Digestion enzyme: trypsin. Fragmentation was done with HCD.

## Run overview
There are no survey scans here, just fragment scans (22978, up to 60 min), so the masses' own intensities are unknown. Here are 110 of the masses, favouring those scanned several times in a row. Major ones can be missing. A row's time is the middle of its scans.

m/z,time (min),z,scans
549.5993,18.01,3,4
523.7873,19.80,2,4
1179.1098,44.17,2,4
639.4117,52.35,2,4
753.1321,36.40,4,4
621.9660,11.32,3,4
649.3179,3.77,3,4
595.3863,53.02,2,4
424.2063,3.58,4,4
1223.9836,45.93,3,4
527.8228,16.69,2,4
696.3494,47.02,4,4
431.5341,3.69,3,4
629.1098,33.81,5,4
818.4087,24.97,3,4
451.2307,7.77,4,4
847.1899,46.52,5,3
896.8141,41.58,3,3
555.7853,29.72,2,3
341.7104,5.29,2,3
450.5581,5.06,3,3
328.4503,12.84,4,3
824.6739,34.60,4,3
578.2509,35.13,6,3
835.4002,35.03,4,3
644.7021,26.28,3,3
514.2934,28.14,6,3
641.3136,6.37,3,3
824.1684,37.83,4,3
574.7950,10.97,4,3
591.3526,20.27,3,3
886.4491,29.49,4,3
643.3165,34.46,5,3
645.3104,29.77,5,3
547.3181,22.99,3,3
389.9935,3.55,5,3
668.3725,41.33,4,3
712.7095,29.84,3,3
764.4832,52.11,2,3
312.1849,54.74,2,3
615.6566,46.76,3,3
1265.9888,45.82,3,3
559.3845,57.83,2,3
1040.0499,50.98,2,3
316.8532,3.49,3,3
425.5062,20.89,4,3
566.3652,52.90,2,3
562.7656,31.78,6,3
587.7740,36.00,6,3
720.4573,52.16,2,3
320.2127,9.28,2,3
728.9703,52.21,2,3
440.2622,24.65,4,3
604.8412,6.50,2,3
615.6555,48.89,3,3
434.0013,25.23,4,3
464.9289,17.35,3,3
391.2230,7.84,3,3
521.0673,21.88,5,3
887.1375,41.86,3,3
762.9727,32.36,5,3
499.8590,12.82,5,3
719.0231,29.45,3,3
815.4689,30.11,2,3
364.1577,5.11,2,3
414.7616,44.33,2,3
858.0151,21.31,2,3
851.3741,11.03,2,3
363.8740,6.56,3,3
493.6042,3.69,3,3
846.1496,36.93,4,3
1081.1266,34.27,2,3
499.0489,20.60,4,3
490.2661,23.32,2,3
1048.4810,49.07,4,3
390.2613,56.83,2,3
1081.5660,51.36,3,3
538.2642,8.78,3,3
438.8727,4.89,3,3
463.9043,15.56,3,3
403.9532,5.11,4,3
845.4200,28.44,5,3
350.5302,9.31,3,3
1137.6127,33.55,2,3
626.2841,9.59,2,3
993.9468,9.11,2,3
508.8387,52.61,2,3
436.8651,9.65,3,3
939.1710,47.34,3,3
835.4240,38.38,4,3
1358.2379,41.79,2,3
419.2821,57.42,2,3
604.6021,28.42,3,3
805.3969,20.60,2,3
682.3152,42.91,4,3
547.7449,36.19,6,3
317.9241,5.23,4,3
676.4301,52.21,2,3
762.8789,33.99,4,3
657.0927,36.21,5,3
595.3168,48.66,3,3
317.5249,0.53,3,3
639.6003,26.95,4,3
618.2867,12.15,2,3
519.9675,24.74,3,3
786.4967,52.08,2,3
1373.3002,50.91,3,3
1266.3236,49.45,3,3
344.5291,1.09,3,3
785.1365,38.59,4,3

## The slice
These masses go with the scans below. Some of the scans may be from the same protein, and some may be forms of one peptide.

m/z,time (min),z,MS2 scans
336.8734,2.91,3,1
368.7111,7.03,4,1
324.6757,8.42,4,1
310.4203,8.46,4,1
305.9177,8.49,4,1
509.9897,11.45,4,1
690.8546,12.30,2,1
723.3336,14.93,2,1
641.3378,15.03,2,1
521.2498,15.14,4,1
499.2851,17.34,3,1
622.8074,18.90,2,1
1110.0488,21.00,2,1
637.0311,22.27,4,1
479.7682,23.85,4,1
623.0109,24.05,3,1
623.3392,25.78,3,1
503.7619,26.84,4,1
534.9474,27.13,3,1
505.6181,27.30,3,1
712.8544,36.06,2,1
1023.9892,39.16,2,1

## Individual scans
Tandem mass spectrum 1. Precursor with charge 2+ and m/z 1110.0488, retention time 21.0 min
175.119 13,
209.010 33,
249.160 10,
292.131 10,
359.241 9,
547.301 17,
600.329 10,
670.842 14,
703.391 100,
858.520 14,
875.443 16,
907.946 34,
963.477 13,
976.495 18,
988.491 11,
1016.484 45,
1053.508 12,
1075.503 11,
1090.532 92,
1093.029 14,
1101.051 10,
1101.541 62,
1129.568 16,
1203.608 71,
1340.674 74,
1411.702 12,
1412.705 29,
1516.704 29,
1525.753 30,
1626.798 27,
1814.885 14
Identified fragments:
175.119,y1 +R
359.241,y3 +AI
547.301,y5 +GM
703.391,y7 +GV
875.443,y9 +GD
976.495,y10 +T
1090.532,y11 +N
1203.608,y12 +I
1340.674,y13 +H
670.842,y13++
1411.702,y14 +A
1525.753,y15 +N
1626.798,y16 +T
1814.885,y18 +ST
907.946,y18++
1053.508,y20++ +YQ
1016.484,b9
1129.568,b10 +I
1516.704,b14
249.160,a2
988.491,a9
1101.051,parent-H2O++
1101.541,parent-NH3++
292.131,int(YQ)
ID: IYQSTTNAHINTGDGVGMAIR
Estimated confidence: uncertain, 50%
Close rivals: IYQSTTNAHINTGDGVGMALR (uncertain, 50%)
These differ only by I and L, which have the same mass.

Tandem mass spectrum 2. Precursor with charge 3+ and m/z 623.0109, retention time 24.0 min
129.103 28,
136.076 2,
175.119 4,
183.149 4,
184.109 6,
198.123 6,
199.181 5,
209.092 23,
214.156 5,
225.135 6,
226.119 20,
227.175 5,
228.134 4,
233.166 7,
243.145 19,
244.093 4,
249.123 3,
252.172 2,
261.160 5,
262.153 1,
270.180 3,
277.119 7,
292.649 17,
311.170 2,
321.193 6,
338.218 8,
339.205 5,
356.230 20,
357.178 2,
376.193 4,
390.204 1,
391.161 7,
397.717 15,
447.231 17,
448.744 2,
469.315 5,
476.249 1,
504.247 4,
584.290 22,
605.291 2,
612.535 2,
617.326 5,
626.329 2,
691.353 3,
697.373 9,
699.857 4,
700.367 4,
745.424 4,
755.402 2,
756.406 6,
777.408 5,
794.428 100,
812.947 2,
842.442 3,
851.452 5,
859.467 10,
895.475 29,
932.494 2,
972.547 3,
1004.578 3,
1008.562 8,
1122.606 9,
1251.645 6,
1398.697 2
Identified fragments:
175.119,y1 +R
262.153,y2 +S
376.193,y3 +N
447.231,y4 +A
584.290,y5 +H
292.649,y5++
697.373,y6 +L
794.428,y7 +P
397.717,y7++
895.475,y8 +T
1008.562,y9 +L
1122.606,y10 +N
1251.645,y11 +E
626.329,y11++
699.857,y12++ +F
756.406,y13++ +L
812.947,y14++ +I
243.145,b2 +NK
356.230,b3 +I
469.315,b4 +L
745.424,b6 +FE
859.467,b7 +N
972.547,b8 +L
777.408,y7-NH3
691.353,y12-NH3++
225.135,b2-H2O
226.119,b2-NH3
338.218,b3-H2O
339.205,b3-NH3
842.442,b7-NH3
199.181,int(IL-CO)
227.175,int(IL)
228.134,int(NL)
233.166,int(LF-CO)
244.093,int(EN)
249.123,int(FE-CO)
261.160,int(LF)
277.119,int(FE)
357.178,int(ENL)
390.204,int(LFE)
391.161,int(FEN)
504.247,int(LFEN)
ID: NKILFENLTPLHANSR
Estimated confidence: secure, 99%

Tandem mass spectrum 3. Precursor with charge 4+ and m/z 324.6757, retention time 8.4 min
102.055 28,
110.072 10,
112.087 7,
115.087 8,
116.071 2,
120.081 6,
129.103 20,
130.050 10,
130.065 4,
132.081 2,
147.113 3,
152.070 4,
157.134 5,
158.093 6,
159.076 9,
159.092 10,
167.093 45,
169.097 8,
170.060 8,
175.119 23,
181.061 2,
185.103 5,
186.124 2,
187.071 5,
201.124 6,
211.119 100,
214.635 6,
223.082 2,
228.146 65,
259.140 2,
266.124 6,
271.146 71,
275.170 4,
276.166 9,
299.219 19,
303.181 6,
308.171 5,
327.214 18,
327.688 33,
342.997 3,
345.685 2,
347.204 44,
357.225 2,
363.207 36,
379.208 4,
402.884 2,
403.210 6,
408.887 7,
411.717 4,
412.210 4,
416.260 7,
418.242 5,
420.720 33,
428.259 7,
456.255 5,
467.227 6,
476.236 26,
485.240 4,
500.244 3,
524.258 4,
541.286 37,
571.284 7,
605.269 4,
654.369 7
Identified fragments:
175.119,y1 +R
276.166,y2 +T
347.204,y3 +A
541.286,y4 +H[+57.0215]
271.146,y4++
654.369,y5 +L
327.688,y5++
363.207,y6++ +A
420.720,y7++ +D
485.240,y8++ +E
408.887,y10+++ +RV
228.146,b2 +AR
327.214,b3 +V
456.255,b4 +E
571.284,b5 +D
158.093,y1-NH3
259.140,y2-NH3
524.258,y4-NH3
411.717,y7-H2O++
412.210,y7-NH3++
476.236,y8-H2O++
211.119,b2-NH3
299.219,a3
428.259,a4
159.076,int(DA-CO)
187.071,int(DA)
266.124,int(H[+57.0215]A)
308.171,int(LH[+57.0215])
379.208,int(ALH[+57.0215])
500.244,int(RVED)
102.055,immonium E
110.072,immonium H
112.087,immonium R-NH3
ID: ARVEDALH[+57.0215]ATR
Estimated confidence: probable, 90%

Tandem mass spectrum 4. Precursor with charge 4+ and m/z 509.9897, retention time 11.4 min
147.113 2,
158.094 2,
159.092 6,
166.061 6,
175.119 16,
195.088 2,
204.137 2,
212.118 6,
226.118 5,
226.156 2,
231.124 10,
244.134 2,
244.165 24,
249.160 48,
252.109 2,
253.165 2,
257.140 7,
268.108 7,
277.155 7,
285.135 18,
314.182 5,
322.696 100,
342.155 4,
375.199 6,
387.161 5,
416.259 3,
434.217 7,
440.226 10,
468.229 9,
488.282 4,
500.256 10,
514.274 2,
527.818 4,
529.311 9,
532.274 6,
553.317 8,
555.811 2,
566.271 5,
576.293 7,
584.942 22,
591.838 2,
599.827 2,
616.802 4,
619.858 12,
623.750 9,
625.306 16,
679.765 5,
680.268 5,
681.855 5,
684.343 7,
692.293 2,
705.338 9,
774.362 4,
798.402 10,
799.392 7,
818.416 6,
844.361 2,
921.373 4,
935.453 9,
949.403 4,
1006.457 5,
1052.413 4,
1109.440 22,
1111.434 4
Identified fragments:
175.119,y1 +R
375.199,y3 +AE
322.696,y5++ +IR
584.942,y14+++
285.135,b2 +FH
342.155,b3 +G
158.094,y1-NH3
514.274,y4-NH3
314.182,y5-NH3++
774.362,y12-NH3++
257.140,a2
387.161,int(DDR)
ID: FHGMYQQDDRDIRAER
Estimated confidence: probable, 90%

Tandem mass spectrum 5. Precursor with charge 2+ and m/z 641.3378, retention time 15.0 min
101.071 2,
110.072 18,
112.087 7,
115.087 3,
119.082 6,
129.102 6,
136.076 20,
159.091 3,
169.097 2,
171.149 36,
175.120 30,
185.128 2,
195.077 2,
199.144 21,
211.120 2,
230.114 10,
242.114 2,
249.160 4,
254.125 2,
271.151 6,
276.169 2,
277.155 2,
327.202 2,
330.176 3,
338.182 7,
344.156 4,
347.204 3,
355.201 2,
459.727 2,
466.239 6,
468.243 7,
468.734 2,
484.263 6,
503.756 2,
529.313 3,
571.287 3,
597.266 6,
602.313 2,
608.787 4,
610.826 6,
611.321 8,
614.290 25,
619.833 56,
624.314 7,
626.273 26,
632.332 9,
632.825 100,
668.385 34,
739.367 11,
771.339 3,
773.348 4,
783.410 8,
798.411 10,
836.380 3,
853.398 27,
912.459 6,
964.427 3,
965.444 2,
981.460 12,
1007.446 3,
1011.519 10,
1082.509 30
Compared with scan 3, the neutral mass is about 14.01 Da lighter. The peaks in common include scan 3's y1, y2 and y3.
Identified fragments:
175.120,y1 +R
276.169,y2 +T
347.204,y3 +A
484.263,y4 +H
668.385,y6 +AL
783.410,y7 +D
912.459,y8 +E
1011.519,y9 +V
271.151,b2 +[+43.0058]-AR
614.290,b5 +VED
798.411,b7 +AL
468.243,b8++ +H
503.756,b9++ +A
330.176,y3-NH3
254.125,b2-NH3
597.266,b5-NH3
459.727,b8-NH3++
632.332,parent-H2O++
632.825,parent-NH3++
185.128,int(AL)
110.072,immonium H
112.087,immonium R-NH3
ID: [+43.0058]-ARVEDALHATR
Estimated confidence: favoured, 75%

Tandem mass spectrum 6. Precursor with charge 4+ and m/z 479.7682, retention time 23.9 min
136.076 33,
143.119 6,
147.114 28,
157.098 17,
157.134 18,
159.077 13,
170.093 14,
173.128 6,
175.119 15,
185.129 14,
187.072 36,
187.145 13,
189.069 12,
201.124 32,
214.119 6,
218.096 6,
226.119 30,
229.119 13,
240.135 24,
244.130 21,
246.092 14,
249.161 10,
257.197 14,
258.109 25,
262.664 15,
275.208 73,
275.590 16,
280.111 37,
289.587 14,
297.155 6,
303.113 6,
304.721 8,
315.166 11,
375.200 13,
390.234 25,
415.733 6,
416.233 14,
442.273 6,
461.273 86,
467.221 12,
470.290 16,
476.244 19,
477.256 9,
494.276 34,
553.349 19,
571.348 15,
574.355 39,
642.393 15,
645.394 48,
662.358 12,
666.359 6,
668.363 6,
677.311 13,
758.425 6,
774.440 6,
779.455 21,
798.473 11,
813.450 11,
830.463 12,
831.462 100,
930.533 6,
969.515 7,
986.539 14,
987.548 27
Identified fragments:
147.114,y1 +K
275.208,y2 +K
390.234,y3 +D
461.273,y4 +A
574.355,y5 +I
645.394,y6 +A
774.440,y7 +E
831.462,y8 +G
416.233,y8++
930.533,y9 +V
987.548,y10 +G
494.276,y10++
229.119,b2 +VE
470.290,b4 +KI
571.348,b5 +T
798.473,b7 +LN
986.539,b9 +MG
257.197,y2-H2O
813.450,y8-H2O
969.515,b9-NH3
201.124,a2
157.098,int(GV)
157.134,int(AI-CO)
159.077,int(GE-CO)
185.129,int(AI)
187.072,int(GE)
189.069,int(MG)
214.119,int(GVG)
218.096,int(NM-CO)
244.130,int(DK)
246.092,int(NM)
258.109,int(GEA)
303.113,int(NMG)
315.166,int(ADK)
ID: VEKITLNMGVGEAIADKK
Estimated confidence: secure, 99%

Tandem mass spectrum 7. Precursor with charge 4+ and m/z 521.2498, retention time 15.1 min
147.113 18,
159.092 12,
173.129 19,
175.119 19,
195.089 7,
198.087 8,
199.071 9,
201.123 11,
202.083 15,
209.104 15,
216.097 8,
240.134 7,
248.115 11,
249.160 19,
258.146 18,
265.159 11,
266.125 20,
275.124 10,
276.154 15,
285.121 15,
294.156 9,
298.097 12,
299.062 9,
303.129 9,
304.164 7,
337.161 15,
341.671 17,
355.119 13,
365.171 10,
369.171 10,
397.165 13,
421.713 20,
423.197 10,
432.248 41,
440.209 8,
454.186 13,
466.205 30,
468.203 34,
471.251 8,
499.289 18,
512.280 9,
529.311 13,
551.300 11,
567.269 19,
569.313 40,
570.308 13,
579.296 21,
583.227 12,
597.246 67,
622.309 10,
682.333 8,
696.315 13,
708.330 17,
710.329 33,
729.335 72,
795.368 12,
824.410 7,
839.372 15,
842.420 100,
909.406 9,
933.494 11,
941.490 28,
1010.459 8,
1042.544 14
Identified fragments:
147.113,y1 +K
276.154,y2 +E
432.248,y4 +GV
729.335,y6 +C[+57.0215]H
365.171,y6++
842.420,y7 +I
421.713,y7++
941.490,y8 +V
471.251,y8++
1042.544,y9 +T
622.309,y11++ +SN
397.165,b4
468.203,b5 +A
597.246,b6 +E
710.329,b7 +I
839.372,b8 +E
258.146,y2-H2O
824.410,y7-H2O
369.171,a4
440.209,a5
682.333,a7
173.129,int(TV-CO)
195.089,int(HG)
198.087,int(NT-H2O)
201.123,int(TV)
202.083,int(SN)
209.104,int(AH)
216.097,int(NT)
266.125,int(GAH)
285.121,int(SNT-H2O)
294.156,int(HGV)
298.097,int(C[+57.0215]H)
303.129,int(SNT)
337.161,int(GAHA)
355.119,int(C[+57.0215]HG)
423.197,int(HGVE)
454.186,int(C[+57.0215]HGV)
ID: MGAHAEIESNTVIC[+57.0215]HGVEK
Estimated confidence: secure, 99%

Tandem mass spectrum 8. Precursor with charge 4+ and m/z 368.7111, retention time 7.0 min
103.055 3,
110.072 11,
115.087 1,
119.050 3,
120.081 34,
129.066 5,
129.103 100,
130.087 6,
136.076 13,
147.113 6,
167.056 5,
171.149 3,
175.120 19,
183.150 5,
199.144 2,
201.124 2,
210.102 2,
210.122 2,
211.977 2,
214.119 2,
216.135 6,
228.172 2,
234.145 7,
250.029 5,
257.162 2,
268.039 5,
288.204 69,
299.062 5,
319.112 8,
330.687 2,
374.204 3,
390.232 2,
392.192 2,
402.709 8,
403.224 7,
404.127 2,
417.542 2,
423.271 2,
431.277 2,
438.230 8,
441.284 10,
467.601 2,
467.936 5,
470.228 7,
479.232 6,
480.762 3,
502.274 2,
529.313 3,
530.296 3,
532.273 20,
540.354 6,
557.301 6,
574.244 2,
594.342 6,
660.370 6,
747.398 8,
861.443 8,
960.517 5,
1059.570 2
Identified fragments:
175.120,y1 +R
288.204,y2 +I
532.273,y4 +ED
660.370,y5 +K
330.687,y5++
747.398,y6 +S
374.204,y6++
861.443,y7 +N
960.517,y8 +V
480.762,y8++
1059.570,y9 +V
530.296,y9++
594.342,y10++ +K
467.601,y13+++ +GGV
129.066,b2 +AG
214.119,int(GGV)
441.284,int(KVVN)
ID: AGGVKVVNSKEDIR
Estimated confidence: secure, 99%

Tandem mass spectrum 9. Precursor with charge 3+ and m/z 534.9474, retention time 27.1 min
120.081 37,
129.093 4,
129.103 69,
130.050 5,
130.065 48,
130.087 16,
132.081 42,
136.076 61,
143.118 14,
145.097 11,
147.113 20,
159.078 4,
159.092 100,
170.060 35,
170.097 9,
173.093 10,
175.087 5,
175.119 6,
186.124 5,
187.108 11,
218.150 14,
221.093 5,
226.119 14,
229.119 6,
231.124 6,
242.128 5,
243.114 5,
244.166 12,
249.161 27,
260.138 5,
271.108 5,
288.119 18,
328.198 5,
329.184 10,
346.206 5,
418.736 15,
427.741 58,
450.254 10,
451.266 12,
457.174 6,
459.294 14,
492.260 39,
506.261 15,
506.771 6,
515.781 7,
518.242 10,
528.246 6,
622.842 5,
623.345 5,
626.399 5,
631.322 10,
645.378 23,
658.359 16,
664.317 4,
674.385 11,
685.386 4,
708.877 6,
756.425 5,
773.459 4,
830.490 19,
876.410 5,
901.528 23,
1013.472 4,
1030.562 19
Identified fragments:
147.113,y1 +K
218.150,y2 +A
346.206,y3 +Q
459.294,y4 +L
645.378,y5 +W
773.459,y6 +K
830.490,y7 +G
901.528,y8 +A
451.266,y8++
1030.562,y9 +E
515.781,y9++
622.842,y11++ +DV
658.359,y12++ +A
708.877,y13++ +T
129.103,y1-H2O
130.087,y1-NH3
328.198,y3-H2O
329.184,y3-NH3
260.138,a2
288.119,int(TAD)
159.092,immonium W
623.345,y11++ 13C
ID: WTADVEAGKWLQAK
Estimated confidence: secure, 99%
Probable co-eluting peptide: YIADKHNMLGGC[+57.0215]PK [z=3] - y2 244.166, y5 518.242, y6 631.322, y8 876.410, y9 1013.472

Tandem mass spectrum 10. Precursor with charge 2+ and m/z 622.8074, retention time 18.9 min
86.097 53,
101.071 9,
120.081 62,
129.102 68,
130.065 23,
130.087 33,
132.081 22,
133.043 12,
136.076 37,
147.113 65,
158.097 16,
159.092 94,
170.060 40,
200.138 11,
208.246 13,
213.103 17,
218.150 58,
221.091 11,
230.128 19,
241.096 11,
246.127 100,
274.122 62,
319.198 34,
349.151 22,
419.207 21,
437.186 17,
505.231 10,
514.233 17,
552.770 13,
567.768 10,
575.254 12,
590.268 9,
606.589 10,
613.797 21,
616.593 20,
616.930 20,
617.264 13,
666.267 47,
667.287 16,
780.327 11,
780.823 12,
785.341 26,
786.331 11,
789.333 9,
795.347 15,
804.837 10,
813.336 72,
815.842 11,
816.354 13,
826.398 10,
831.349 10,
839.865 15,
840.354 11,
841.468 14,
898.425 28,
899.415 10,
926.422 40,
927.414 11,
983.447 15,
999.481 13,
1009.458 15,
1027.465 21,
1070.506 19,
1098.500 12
Identified fragments:
147.113,y1 +K
218.150,y2 +A
319.198,y3 +T
419.207,b3 +RFD
666.267,b5 +SC[+57.0215]
813.336,b6 +F
926.422,b7 +L
1027.465,b8 +T
514.233,b8++
1098.500,b9 +A
129.102,y1-H2O
130.087,y1-NH3
200.138,y2-H2O
1070.506,y9-H2O
1009.458,b8-H2O
505.231,b8-H2O++
785.341,a6
898.425,a7
613.797,parent-H2O++
86.097,immonium L/I
120.081,immonium F
133.043,immonium C(cam)
ID: RFDSC[+57.0215]FLTAK
Estimated confidence: secure, 99%

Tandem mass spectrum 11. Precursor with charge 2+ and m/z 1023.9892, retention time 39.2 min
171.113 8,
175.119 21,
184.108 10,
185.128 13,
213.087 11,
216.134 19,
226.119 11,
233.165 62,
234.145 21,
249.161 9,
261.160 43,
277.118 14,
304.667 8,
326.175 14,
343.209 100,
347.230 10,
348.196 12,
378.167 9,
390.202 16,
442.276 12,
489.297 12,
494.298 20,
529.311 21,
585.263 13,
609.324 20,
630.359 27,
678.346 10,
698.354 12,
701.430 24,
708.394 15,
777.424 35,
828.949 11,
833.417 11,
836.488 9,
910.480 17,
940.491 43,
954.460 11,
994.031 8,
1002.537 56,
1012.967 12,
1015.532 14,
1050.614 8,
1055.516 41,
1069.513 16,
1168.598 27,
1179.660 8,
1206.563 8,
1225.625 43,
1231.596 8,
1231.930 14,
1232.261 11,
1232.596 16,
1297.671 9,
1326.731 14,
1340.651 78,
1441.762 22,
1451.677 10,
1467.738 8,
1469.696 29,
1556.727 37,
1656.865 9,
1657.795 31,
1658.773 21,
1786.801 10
Identified fragments:
175.119,y1 +R
343.209,y3 +PA
442.276,y4 +V
529.311,y5 +S
630.359,y6 +T
777.424,y7 +F
940.491,y8 +Y
1055.516,y9 +D
1168.598,y10 +L
1225.625,y11 +G
1340.651,y12 +N[+0.9840]
1469.696,y13 +E
1556.727,y14 +S
1786.801,y16 +ET
261.160,b2 +LF
390.202,b3 +E
1451.677,y13-H2O
233.165,a2
171.113,int(GL)
277.118,int(FE)
378.167,int(FET)
ID: LFETSEN[+0.9840]GLDYFTSVPAR
Estimated confidence: secure, 99%

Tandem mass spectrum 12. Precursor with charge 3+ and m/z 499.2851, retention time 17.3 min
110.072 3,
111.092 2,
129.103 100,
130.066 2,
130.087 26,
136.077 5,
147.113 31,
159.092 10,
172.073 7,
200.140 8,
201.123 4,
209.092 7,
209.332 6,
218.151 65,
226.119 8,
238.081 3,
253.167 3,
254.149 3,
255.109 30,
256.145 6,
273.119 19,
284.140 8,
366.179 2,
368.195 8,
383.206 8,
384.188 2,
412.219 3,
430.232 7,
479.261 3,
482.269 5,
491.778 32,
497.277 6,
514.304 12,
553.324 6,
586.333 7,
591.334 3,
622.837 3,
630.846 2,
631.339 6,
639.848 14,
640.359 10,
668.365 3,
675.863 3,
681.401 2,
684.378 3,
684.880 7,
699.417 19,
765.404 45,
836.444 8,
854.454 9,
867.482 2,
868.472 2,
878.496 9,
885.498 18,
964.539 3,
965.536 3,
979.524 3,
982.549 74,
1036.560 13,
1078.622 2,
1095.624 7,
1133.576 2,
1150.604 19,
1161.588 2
Identified fragments:
147.113,y1 +K
218.151,y2 +A
430.232,y4 +PD
586.333,y5 +R
699.417,y6 +L
885.498,y7 +W
982.549,y8 +P
491.778,y8++
1095.624,y9 +L
684.378,y12++ +NGT
514.304,b5
639.848,b11++
129.103,y1-H2O
130.087,y1-NH3
200.140,y2-H2O
201.123,y2-NH3
412.219,y4-H2O
681.401,y6-H2O
867.482,y7-H2O
868.472,y7-NH3
964.539,y8-H2O
675.863,y12-NH3++
226.119,b2-NH3
383.206,b4-H2O
384.188,b4-NH3
497.277,b5-NH3
630.846,b11-H2O++
631.339,b11-NH3++
172.073,int(NG)
255.109,int(NGT-H2O)
256.145,int(PW-CO)
273.119,int(NGT)
284.140,int(PW)
553.324,int(PWLR)
765.404,int(PWLRPD)
159.092,immonium W
965.536,y8-H2O 13C
ID: KNGTLPWLRPDAK
Estimated confidence: secure, 99%

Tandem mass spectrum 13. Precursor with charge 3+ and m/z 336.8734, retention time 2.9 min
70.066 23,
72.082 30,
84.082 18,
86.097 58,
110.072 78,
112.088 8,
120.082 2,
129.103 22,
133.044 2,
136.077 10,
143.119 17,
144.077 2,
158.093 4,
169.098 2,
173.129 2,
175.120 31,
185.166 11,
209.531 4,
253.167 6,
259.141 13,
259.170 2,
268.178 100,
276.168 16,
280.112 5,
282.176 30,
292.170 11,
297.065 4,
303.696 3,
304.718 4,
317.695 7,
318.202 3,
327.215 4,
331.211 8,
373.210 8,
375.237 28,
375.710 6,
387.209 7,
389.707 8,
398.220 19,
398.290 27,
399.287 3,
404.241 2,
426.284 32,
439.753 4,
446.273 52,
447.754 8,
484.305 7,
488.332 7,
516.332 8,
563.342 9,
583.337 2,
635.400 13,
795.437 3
Identified fragments:
175.120,y1 +R
276.168,y2 +T
375.237,y3 +V
446.273,y4 +A
583.337,y5 +H
292.170,y5++
327.215,b3 +LRG
426.284,b4 +V
563.342,b5 +H
282.176,b5++
317.695,b6++ +A
158.093,y1-NH3
259.141,y2-NH3
439.753,y8-NH3++
253.167,b2-NH3
398.290,a4
72.082,immonium V
86.097,immonium L/I
110.072,immonium H
112.088,immonium R-NH3
ID: LRGVHAVTR
Estimated confidence: secure, 99%

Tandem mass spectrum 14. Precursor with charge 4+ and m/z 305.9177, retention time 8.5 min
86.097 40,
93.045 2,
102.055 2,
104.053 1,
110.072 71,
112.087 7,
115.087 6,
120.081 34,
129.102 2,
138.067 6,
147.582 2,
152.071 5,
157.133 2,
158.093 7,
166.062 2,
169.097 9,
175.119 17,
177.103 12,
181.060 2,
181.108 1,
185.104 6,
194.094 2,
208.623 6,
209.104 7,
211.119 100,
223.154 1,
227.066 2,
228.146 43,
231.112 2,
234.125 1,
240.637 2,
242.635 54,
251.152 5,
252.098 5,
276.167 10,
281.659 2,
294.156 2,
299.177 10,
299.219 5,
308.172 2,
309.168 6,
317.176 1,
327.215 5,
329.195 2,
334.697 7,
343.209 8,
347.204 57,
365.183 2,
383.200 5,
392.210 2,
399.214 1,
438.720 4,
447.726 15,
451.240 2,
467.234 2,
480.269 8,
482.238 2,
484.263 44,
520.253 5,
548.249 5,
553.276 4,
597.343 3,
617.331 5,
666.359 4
Identified fragments:
175.119,y1 +R
276.167,y2 +T
347.204,y3 +A
484.263,y4 +H
242.635,y4++
597.343,y5 +L
299.177,y5++
334.697,y6++ +A
447.726,y8++ +ED[-18.0106]
228.146,b2 +AR
327.215,b3 +V
553.276,b5 +ED[-18.0106]
158.093,y1-NH3
329.195,y3-H2O
467.234,y4-NH3
234.125,y4-NH3++
438.720,y8-H2O++
211.119,b2-NH3
299.219,a3
181.108,int(HA-CO)
209.104,int(HA)
223.154,int(LH-CO)
227.066,int(ED[-18.0106])
251.152,int(LH)
482.238,int(RVED[-18.0106])
86.097,immonium L/I
102.055,immonium E
110.072,immonium H
112.087,immonium R-NH3
ID: ARVED[-18.0106]ALHATR
Estimated confidence: uncertain, 50%
Close rivals: ARVE[-18.0106]DALHATR (uncertain, 40%)
Same sequence; the site is what is uncertain.

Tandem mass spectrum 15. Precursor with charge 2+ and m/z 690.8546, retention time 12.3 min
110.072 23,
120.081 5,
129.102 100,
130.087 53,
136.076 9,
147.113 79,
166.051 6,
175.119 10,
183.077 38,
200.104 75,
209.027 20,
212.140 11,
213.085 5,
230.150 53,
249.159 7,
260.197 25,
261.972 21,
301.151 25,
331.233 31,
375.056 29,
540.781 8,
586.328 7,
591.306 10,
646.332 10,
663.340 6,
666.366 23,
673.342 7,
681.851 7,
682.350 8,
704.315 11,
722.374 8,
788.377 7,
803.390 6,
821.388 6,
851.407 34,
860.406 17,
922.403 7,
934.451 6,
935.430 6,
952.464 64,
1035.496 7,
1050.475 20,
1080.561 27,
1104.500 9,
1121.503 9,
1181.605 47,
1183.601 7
Identified fragments:
147.113,y1 +K
260.197,y2 +I
331.233,y3 +A
722.374,y6 +EFD
851.407,y7 +E
952.464,y8 +T
1080.561,y9 +K
540.781,y9++
1181.605,y10 +T
591.306,y10++
200.104,b2 +AQ
301.151,b3 +T
788.377,b7
1050.475,b9 +FD
1121.503,b10 +A
129.102,y1-H2O
130.087,y1-NH3
934.451,y8-H2O
646.332,y11-H2O++
183.077,b2-NH3
681.851,parent-H2O++
212.140,int(TK-H2O)
230.150,int(TK)
120.081,immonium F
682.350,parent-H2O++ 13C
ID: AQTKTEEFDAIK
Estimated confidence: secure, 99%

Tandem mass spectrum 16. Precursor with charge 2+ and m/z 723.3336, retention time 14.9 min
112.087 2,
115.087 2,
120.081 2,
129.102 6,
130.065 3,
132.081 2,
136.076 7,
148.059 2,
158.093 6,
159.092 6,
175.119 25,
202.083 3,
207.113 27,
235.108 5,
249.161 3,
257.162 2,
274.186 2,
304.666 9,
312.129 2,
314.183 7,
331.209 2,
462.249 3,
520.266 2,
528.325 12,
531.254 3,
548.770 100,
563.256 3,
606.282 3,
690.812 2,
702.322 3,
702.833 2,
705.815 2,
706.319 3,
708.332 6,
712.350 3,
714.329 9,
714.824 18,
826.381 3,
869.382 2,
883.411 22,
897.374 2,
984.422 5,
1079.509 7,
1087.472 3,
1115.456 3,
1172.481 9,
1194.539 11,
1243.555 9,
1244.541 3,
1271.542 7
Identified fragments:
175.119,y1 +R
274.186,y2 +V
331.209,y3 +G
462.249,y4 +M
712.350,y6 +YS
826.381,y7 +N
883.411,y8 +G
520.266,y9++ +R
548.770,y10++ +G
606.282,y11++ +D
235.108,b2 +SF
563.256,b5 +DGR
897.374,b8 +GNY
984.422,b9 +S
1115.456,b10 +M
1172.481,b11 +G
1271.542,b12 +V
158.093,y1-NH3
257.162,y2-NH3
314.183,y3-NH3
1079.509,y10-NH3
1194.539,y11-NH3
207.113,a2
1243.555,a12
714.329,parent-H2O++
714.824,parent-NH3++
112.087,immonium R-NH3
120.081,immonium F
136.076,immonium Y
ID: SFDGRGNYSMGVR
Estimated confidence: secure, 99%

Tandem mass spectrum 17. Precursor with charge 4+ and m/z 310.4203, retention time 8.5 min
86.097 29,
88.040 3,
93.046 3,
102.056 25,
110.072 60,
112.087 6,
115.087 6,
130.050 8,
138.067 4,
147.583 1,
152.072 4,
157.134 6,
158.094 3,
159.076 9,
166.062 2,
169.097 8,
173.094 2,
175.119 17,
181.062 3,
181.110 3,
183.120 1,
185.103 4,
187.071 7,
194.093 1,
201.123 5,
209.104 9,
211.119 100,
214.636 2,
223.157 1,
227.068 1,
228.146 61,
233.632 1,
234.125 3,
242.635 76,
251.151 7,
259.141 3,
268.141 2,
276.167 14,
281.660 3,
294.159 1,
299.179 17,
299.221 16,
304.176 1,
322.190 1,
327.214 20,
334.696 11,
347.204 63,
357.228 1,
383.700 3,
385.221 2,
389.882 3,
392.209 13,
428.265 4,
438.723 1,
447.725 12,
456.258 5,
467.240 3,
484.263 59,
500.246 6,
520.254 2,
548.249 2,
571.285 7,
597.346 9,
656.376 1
Relative to scan 3, this peptide measures about 57.02 Da lighter. Recurring here: that scan's b2, b3, b4, b5, y1, y2 and y3. Shifted by that mass, divided by the ion's charge: scan 3's y4 to 484.263, y4++ to 242.635, y5 to 597.346, y5++ to 299.179, y6++ to 334.696.
Identified fragments:
175.119,y1 +R
276.167,y2 +T
347.204,y3 +A
484.263,y4 +H
242.635,y4++
597.346,y5 +L
299.179,y5++
334.696,y6++ +A
392.209,y7++ +D
389.882,y10+++ +RVE
228.146,b2 +AR
327.214,b3 +V
456.258,b4 +E
571.285,b5 +D
158.094,y1-NH3
259.141,y2-NH3
467.240,y4-NH3
233.632,y4-H2O++
234.125,y4-NH3++
383.700,y7-NH3++
447.725,y8-H2O++
211.119,b2-NH3
299.221,a3
428.265,a4
159.076,int(DA-CO)
173.094,int(AT)
181.110,int(HA-CO)
187.071,int(DA)
209.104,int(HA)
223.157,int(LH-CO)
251.151,int(LH)
322.190,int(ALH)
385.221,int(RVE)
500.246,int(RVED)
86.097,immonium L/I
88.040,immonium D
102.056,immonium E
110.072,immonium H
112.087,immonium R-NH3
ID: ARVEDALHATR
Estimated confidence: secure, 99%

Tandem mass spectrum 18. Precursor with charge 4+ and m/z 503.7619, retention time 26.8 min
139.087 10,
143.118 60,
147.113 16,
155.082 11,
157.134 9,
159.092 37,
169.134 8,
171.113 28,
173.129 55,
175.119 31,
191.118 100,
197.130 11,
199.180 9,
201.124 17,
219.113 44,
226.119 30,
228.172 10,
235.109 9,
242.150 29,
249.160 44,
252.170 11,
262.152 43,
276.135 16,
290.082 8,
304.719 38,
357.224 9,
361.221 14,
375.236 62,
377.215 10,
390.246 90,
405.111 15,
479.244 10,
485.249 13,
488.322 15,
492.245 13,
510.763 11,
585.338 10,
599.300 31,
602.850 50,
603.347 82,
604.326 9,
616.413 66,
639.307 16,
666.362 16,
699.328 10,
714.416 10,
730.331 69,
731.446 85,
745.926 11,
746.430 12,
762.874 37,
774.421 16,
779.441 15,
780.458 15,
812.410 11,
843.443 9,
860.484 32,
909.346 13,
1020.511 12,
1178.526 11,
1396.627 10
Identified fragments:
147.113,y1 +K
390.246,y3 +SR
252.170,y4++ +I
616.413,y5 +I
731.446,y6 +D
860.484,y7 +E
1020.511,y8 +C[+57.0215]
510.763,y8++
762.874,y12++
812.410,y13++ +V
219.113,b2 +FA
276.135,b3 +G
1396.627,b12
714.416,y6-NH3
357.224,y6-H2O++
843.443,y7-NH3
191.118,a2
242.150,int(AGL)
405.111,int(C[+57.0215]ED)
ID: FAGLVKDFNC[+57.0215]EDIISRK
Estimated confidence: secure, 99%

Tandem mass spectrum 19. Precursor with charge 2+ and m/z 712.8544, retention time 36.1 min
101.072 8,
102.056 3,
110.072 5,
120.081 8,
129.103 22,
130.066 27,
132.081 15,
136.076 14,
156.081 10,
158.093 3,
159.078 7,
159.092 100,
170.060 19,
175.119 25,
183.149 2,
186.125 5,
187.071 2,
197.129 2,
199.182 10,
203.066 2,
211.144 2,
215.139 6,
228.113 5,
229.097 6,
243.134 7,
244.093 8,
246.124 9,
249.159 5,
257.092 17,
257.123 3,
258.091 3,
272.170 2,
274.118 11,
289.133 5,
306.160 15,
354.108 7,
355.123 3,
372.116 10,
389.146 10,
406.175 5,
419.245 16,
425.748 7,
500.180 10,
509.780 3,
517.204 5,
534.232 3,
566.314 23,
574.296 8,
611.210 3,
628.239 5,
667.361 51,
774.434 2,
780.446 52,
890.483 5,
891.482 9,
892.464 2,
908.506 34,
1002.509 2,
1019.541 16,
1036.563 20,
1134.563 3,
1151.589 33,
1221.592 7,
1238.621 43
Identified fragments:
175.119,y1 +R
306.160,y2 +M
419.245,y3 +L
566.314,y4 +F
667.361,y5 +T
780.446,y6 +L
908.506,y7 +Q
1036.563,y8 +Q
1151.589,y9 +D
1238.621,y10 +S
274.118,b2 +WS
389.146,b3 +D
517.204,b4 +Q
158.093,y1-NH3
289.133,y2-NH3
891.482,y7-NH3
1019.541,y8-NH3
509.780,y8-H2O++
1134.563,y9-NH3
1221.592,y10-NH3
500.180,b4-NH3
628.239,b5-NH3
246.124,a2
197.129,int(LT-H2O)
203.066,int(SD)
215.139,int(LT)
244.093,int(DQ)
257.123,int(QQ)
101.072,immonium Q
120.081,immonium F
159.092,immonium W
ID: WSDQQLTFLMR
Estimated confidence: secure, 99%

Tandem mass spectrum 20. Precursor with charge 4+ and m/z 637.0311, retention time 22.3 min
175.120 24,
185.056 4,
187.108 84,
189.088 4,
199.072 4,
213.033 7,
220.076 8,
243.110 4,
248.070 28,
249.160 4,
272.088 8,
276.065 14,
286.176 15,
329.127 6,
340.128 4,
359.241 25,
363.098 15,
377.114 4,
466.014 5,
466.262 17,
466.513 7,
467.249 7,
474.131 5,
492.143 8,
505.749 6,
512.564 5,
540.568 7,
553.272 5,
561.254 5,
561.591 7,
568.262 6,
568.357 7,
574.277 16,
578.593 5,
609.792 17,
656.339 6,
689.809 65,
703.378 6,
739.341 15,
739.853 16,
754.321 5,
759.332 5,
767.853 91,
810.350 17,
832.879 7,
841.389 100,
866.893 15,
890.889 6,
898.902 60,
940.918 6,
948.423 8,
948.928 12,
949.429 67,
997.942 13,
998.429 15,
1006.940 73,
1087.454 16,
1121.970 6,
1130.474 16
Identified fragments:
175.120,y1 +R
359.241,y3 +LA
505.749,y8++
574.277,y9++ +H
609.792,y10++ +A
689.809,y11++ +C[+57.0215]
739.341,y12++ +V
767.853,y13++ +G
841.389,y14++ +F
561.254,y14+++
898.902,y15++ +D
949.429,y16++ +T
1006.940,y17++ +D
1130.474,y19++ +SC[+57.0215]
187.108,b2 +SV
286.176,b3 +V
759.332,y13-NH3++
832.879,y14-NH3++
940.918,y16-NH3++
997.942,y17-H2O++
998.429,y17-NH3++
1121.970,y19-NH3++
220.076,int(SC[+57.0215]-CO)
248.070,int(SC[+57.0215])
276.065,int(C[+57.0215]D)
363.098,int(SC[+57.0215]D)
377.114,int(C[+57.0215]DT)
492.143,int(C[+57.0215]DTD)
561.591,y14+++ 13C
ID: SVVSC[+57.0215]DTDFGVC[+57.0215]AHC[+57.0215]YGRDLAR
Estimated confidence: secure, 99%

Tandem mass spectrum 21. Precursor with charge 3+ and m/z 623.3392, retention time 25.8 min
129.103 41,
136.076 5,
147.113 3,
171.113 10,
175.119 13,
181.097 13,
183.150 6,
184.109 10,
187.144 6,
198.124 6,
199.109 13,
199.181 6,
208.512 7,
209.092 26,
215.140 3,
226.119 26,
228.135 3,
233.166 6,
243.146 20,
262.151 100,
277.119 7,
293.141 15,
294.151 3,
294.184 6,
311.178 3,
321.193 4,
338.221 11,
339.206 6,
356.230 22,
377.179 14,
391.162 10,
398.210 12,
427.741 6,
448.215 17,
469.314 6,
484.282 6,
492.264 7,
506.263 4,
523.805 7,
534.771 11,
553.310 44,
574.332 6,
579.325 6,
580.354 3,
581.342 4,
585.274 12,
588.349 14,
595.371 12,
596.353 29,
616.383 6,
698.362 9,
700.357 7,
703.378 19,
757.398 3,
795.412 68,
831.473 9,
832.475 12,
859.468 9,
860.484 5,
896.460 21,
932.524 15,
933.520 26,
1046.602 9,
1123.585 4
Compared with scan 2, the neutral mass is about 0.98 Da heavier. Shared peaks include that scan's b2, b3, b4, b7, y1 and y2. Shifted by that mass, divided by the ion's charge: scan 2's y3 to 377.179, y4 to 448.215, y5 to 585.274, y5++ to 293.141, y6 to 698.362.
Identified fragments:
175.119,y1 +R
262.151,y2 +S
377.179,y3 +N[+0.9840]
448.215,y4 +A
585.274,y5 +H
293.141,y5++
698.362,y6 +L
795.412,y7 +P
398.210,y7++
896.460,y8 +T
1123.585,y10 +NL
700.357,y12++ +FE
243.146,b2 +NK
356.230,b3 +I
469.314,b4 +L
616.383,b5 +F
859.468,b7 +EN
226.119,b2-NH3
338.221,b3-H2O
339.206,b3-NH3
831.473,a7
171.113,int(TP-CO)
181.097,int(TP-H2O)
187.144,int(LT-CO)
199.109,int(TP)
215.140,int(LT)
228.135,int(NL)
277.119,int(FE)
391.162,int(FEN)
ID: NKILFENLTPLHAN[+0.9840]SR
Estimated confidence: secure, 99%

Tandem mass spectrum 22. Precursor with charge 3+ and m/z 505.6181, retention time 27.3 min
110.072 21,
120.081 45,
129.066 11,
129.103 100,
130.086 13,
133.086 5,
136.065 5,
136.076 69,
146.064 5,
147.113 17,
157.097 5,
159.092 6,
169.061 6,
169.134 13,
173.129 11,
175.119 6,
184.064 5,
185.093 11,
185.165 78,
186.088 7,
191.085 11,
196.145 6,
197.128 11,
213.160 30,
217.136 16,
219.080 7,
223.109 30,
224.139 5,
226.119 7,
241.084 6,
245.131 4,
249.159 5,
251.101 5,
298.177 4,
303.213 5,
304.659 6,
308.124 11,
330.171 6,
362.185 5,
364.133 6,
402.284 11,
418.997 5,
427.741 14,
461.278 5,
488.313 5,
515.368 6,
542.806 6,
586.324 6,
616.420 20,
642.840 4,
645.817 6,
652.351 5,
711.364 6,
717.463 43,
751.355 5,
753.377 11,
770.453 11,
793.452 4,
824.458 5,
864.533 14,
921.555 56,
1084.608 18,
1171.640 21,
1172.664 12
Identified fragments:
147.113,y1 +K
303.213,y2 +R
402.284,y3 +V
515.368,y4 +I
616.420,y5 +T
717.463,y6 +T
864.533,y7 +F
921.555,y8 +G
461.278,y8++
1084.608,y9 +Y
542.806,y9++
1171.640,y10 +S
586.324,y10++
213.160,b2 +VL
129.103,y1-H2O
130.086,y1-NH3
642.840,y11-H2O++
185.165,a2
191.085,int(MS-CO)
217.136,int(LM-CO)
219.080,int(MS)
223.109,int(SY-CO)
245.131,int(LM)
251.101,int(SY)
308.124,int(SYG)
120.081,immonium F
136.076,immonium Y
ID: VLMSYGFTTIVRK
Estimated confidence: secure, 99%

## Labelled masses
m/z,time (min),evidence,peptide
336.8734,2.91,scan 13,LRGVHAVTR
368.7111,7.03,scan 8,AGGVKVVNSKEDIR
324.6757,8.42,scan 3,ARVEDALH[+57.0215]ATR
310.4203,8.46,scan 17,ARVEDALHATR
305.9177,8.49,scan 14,ARVED[-18.0106]ALHATR (site uncertain)
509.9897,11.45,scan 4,FHGMYQQDDRDIRAER
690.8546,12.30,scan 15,AQTKTEEFDAIK
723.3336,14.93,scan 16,SFDGRGNYSMGVR
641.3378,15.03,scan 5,[+43.0058]-ARVEDALHATR (uncertain)
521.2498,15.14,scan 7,MGAHAEIESNTVIC[+57.0215]HGVEK
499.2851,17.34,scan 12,KNGTLPWLRPDAK
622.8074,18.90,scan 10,RFDSC[+57.0215]FLTAK
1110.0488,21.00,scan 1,IYQSTTNAHINTGDGVGMAIR (I or L uncertain)
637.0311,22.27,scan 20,SVVSC[+57.0215]DTDFGVC[+57.0215]AHC[+57.0215]YGRDLAR
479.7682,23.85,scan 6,VEKITLNMGVGEAIADKK
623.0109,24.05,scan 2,NKILFENLTPLHANSR
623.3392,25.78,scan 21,NKILFENLTPLHAN[+0.9840]SR
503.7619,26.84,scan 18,FAGLVKDFNC[+57.0215]EDIISRK
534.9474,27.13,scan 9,WTADVEAGKWLQAK
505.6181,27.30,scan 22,VLMSYGFTTIVRK
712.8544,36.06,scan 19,WSDQQLTFLMR
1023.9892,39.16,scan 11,LFETSEN[+0.9840]GLDYFTSVPAR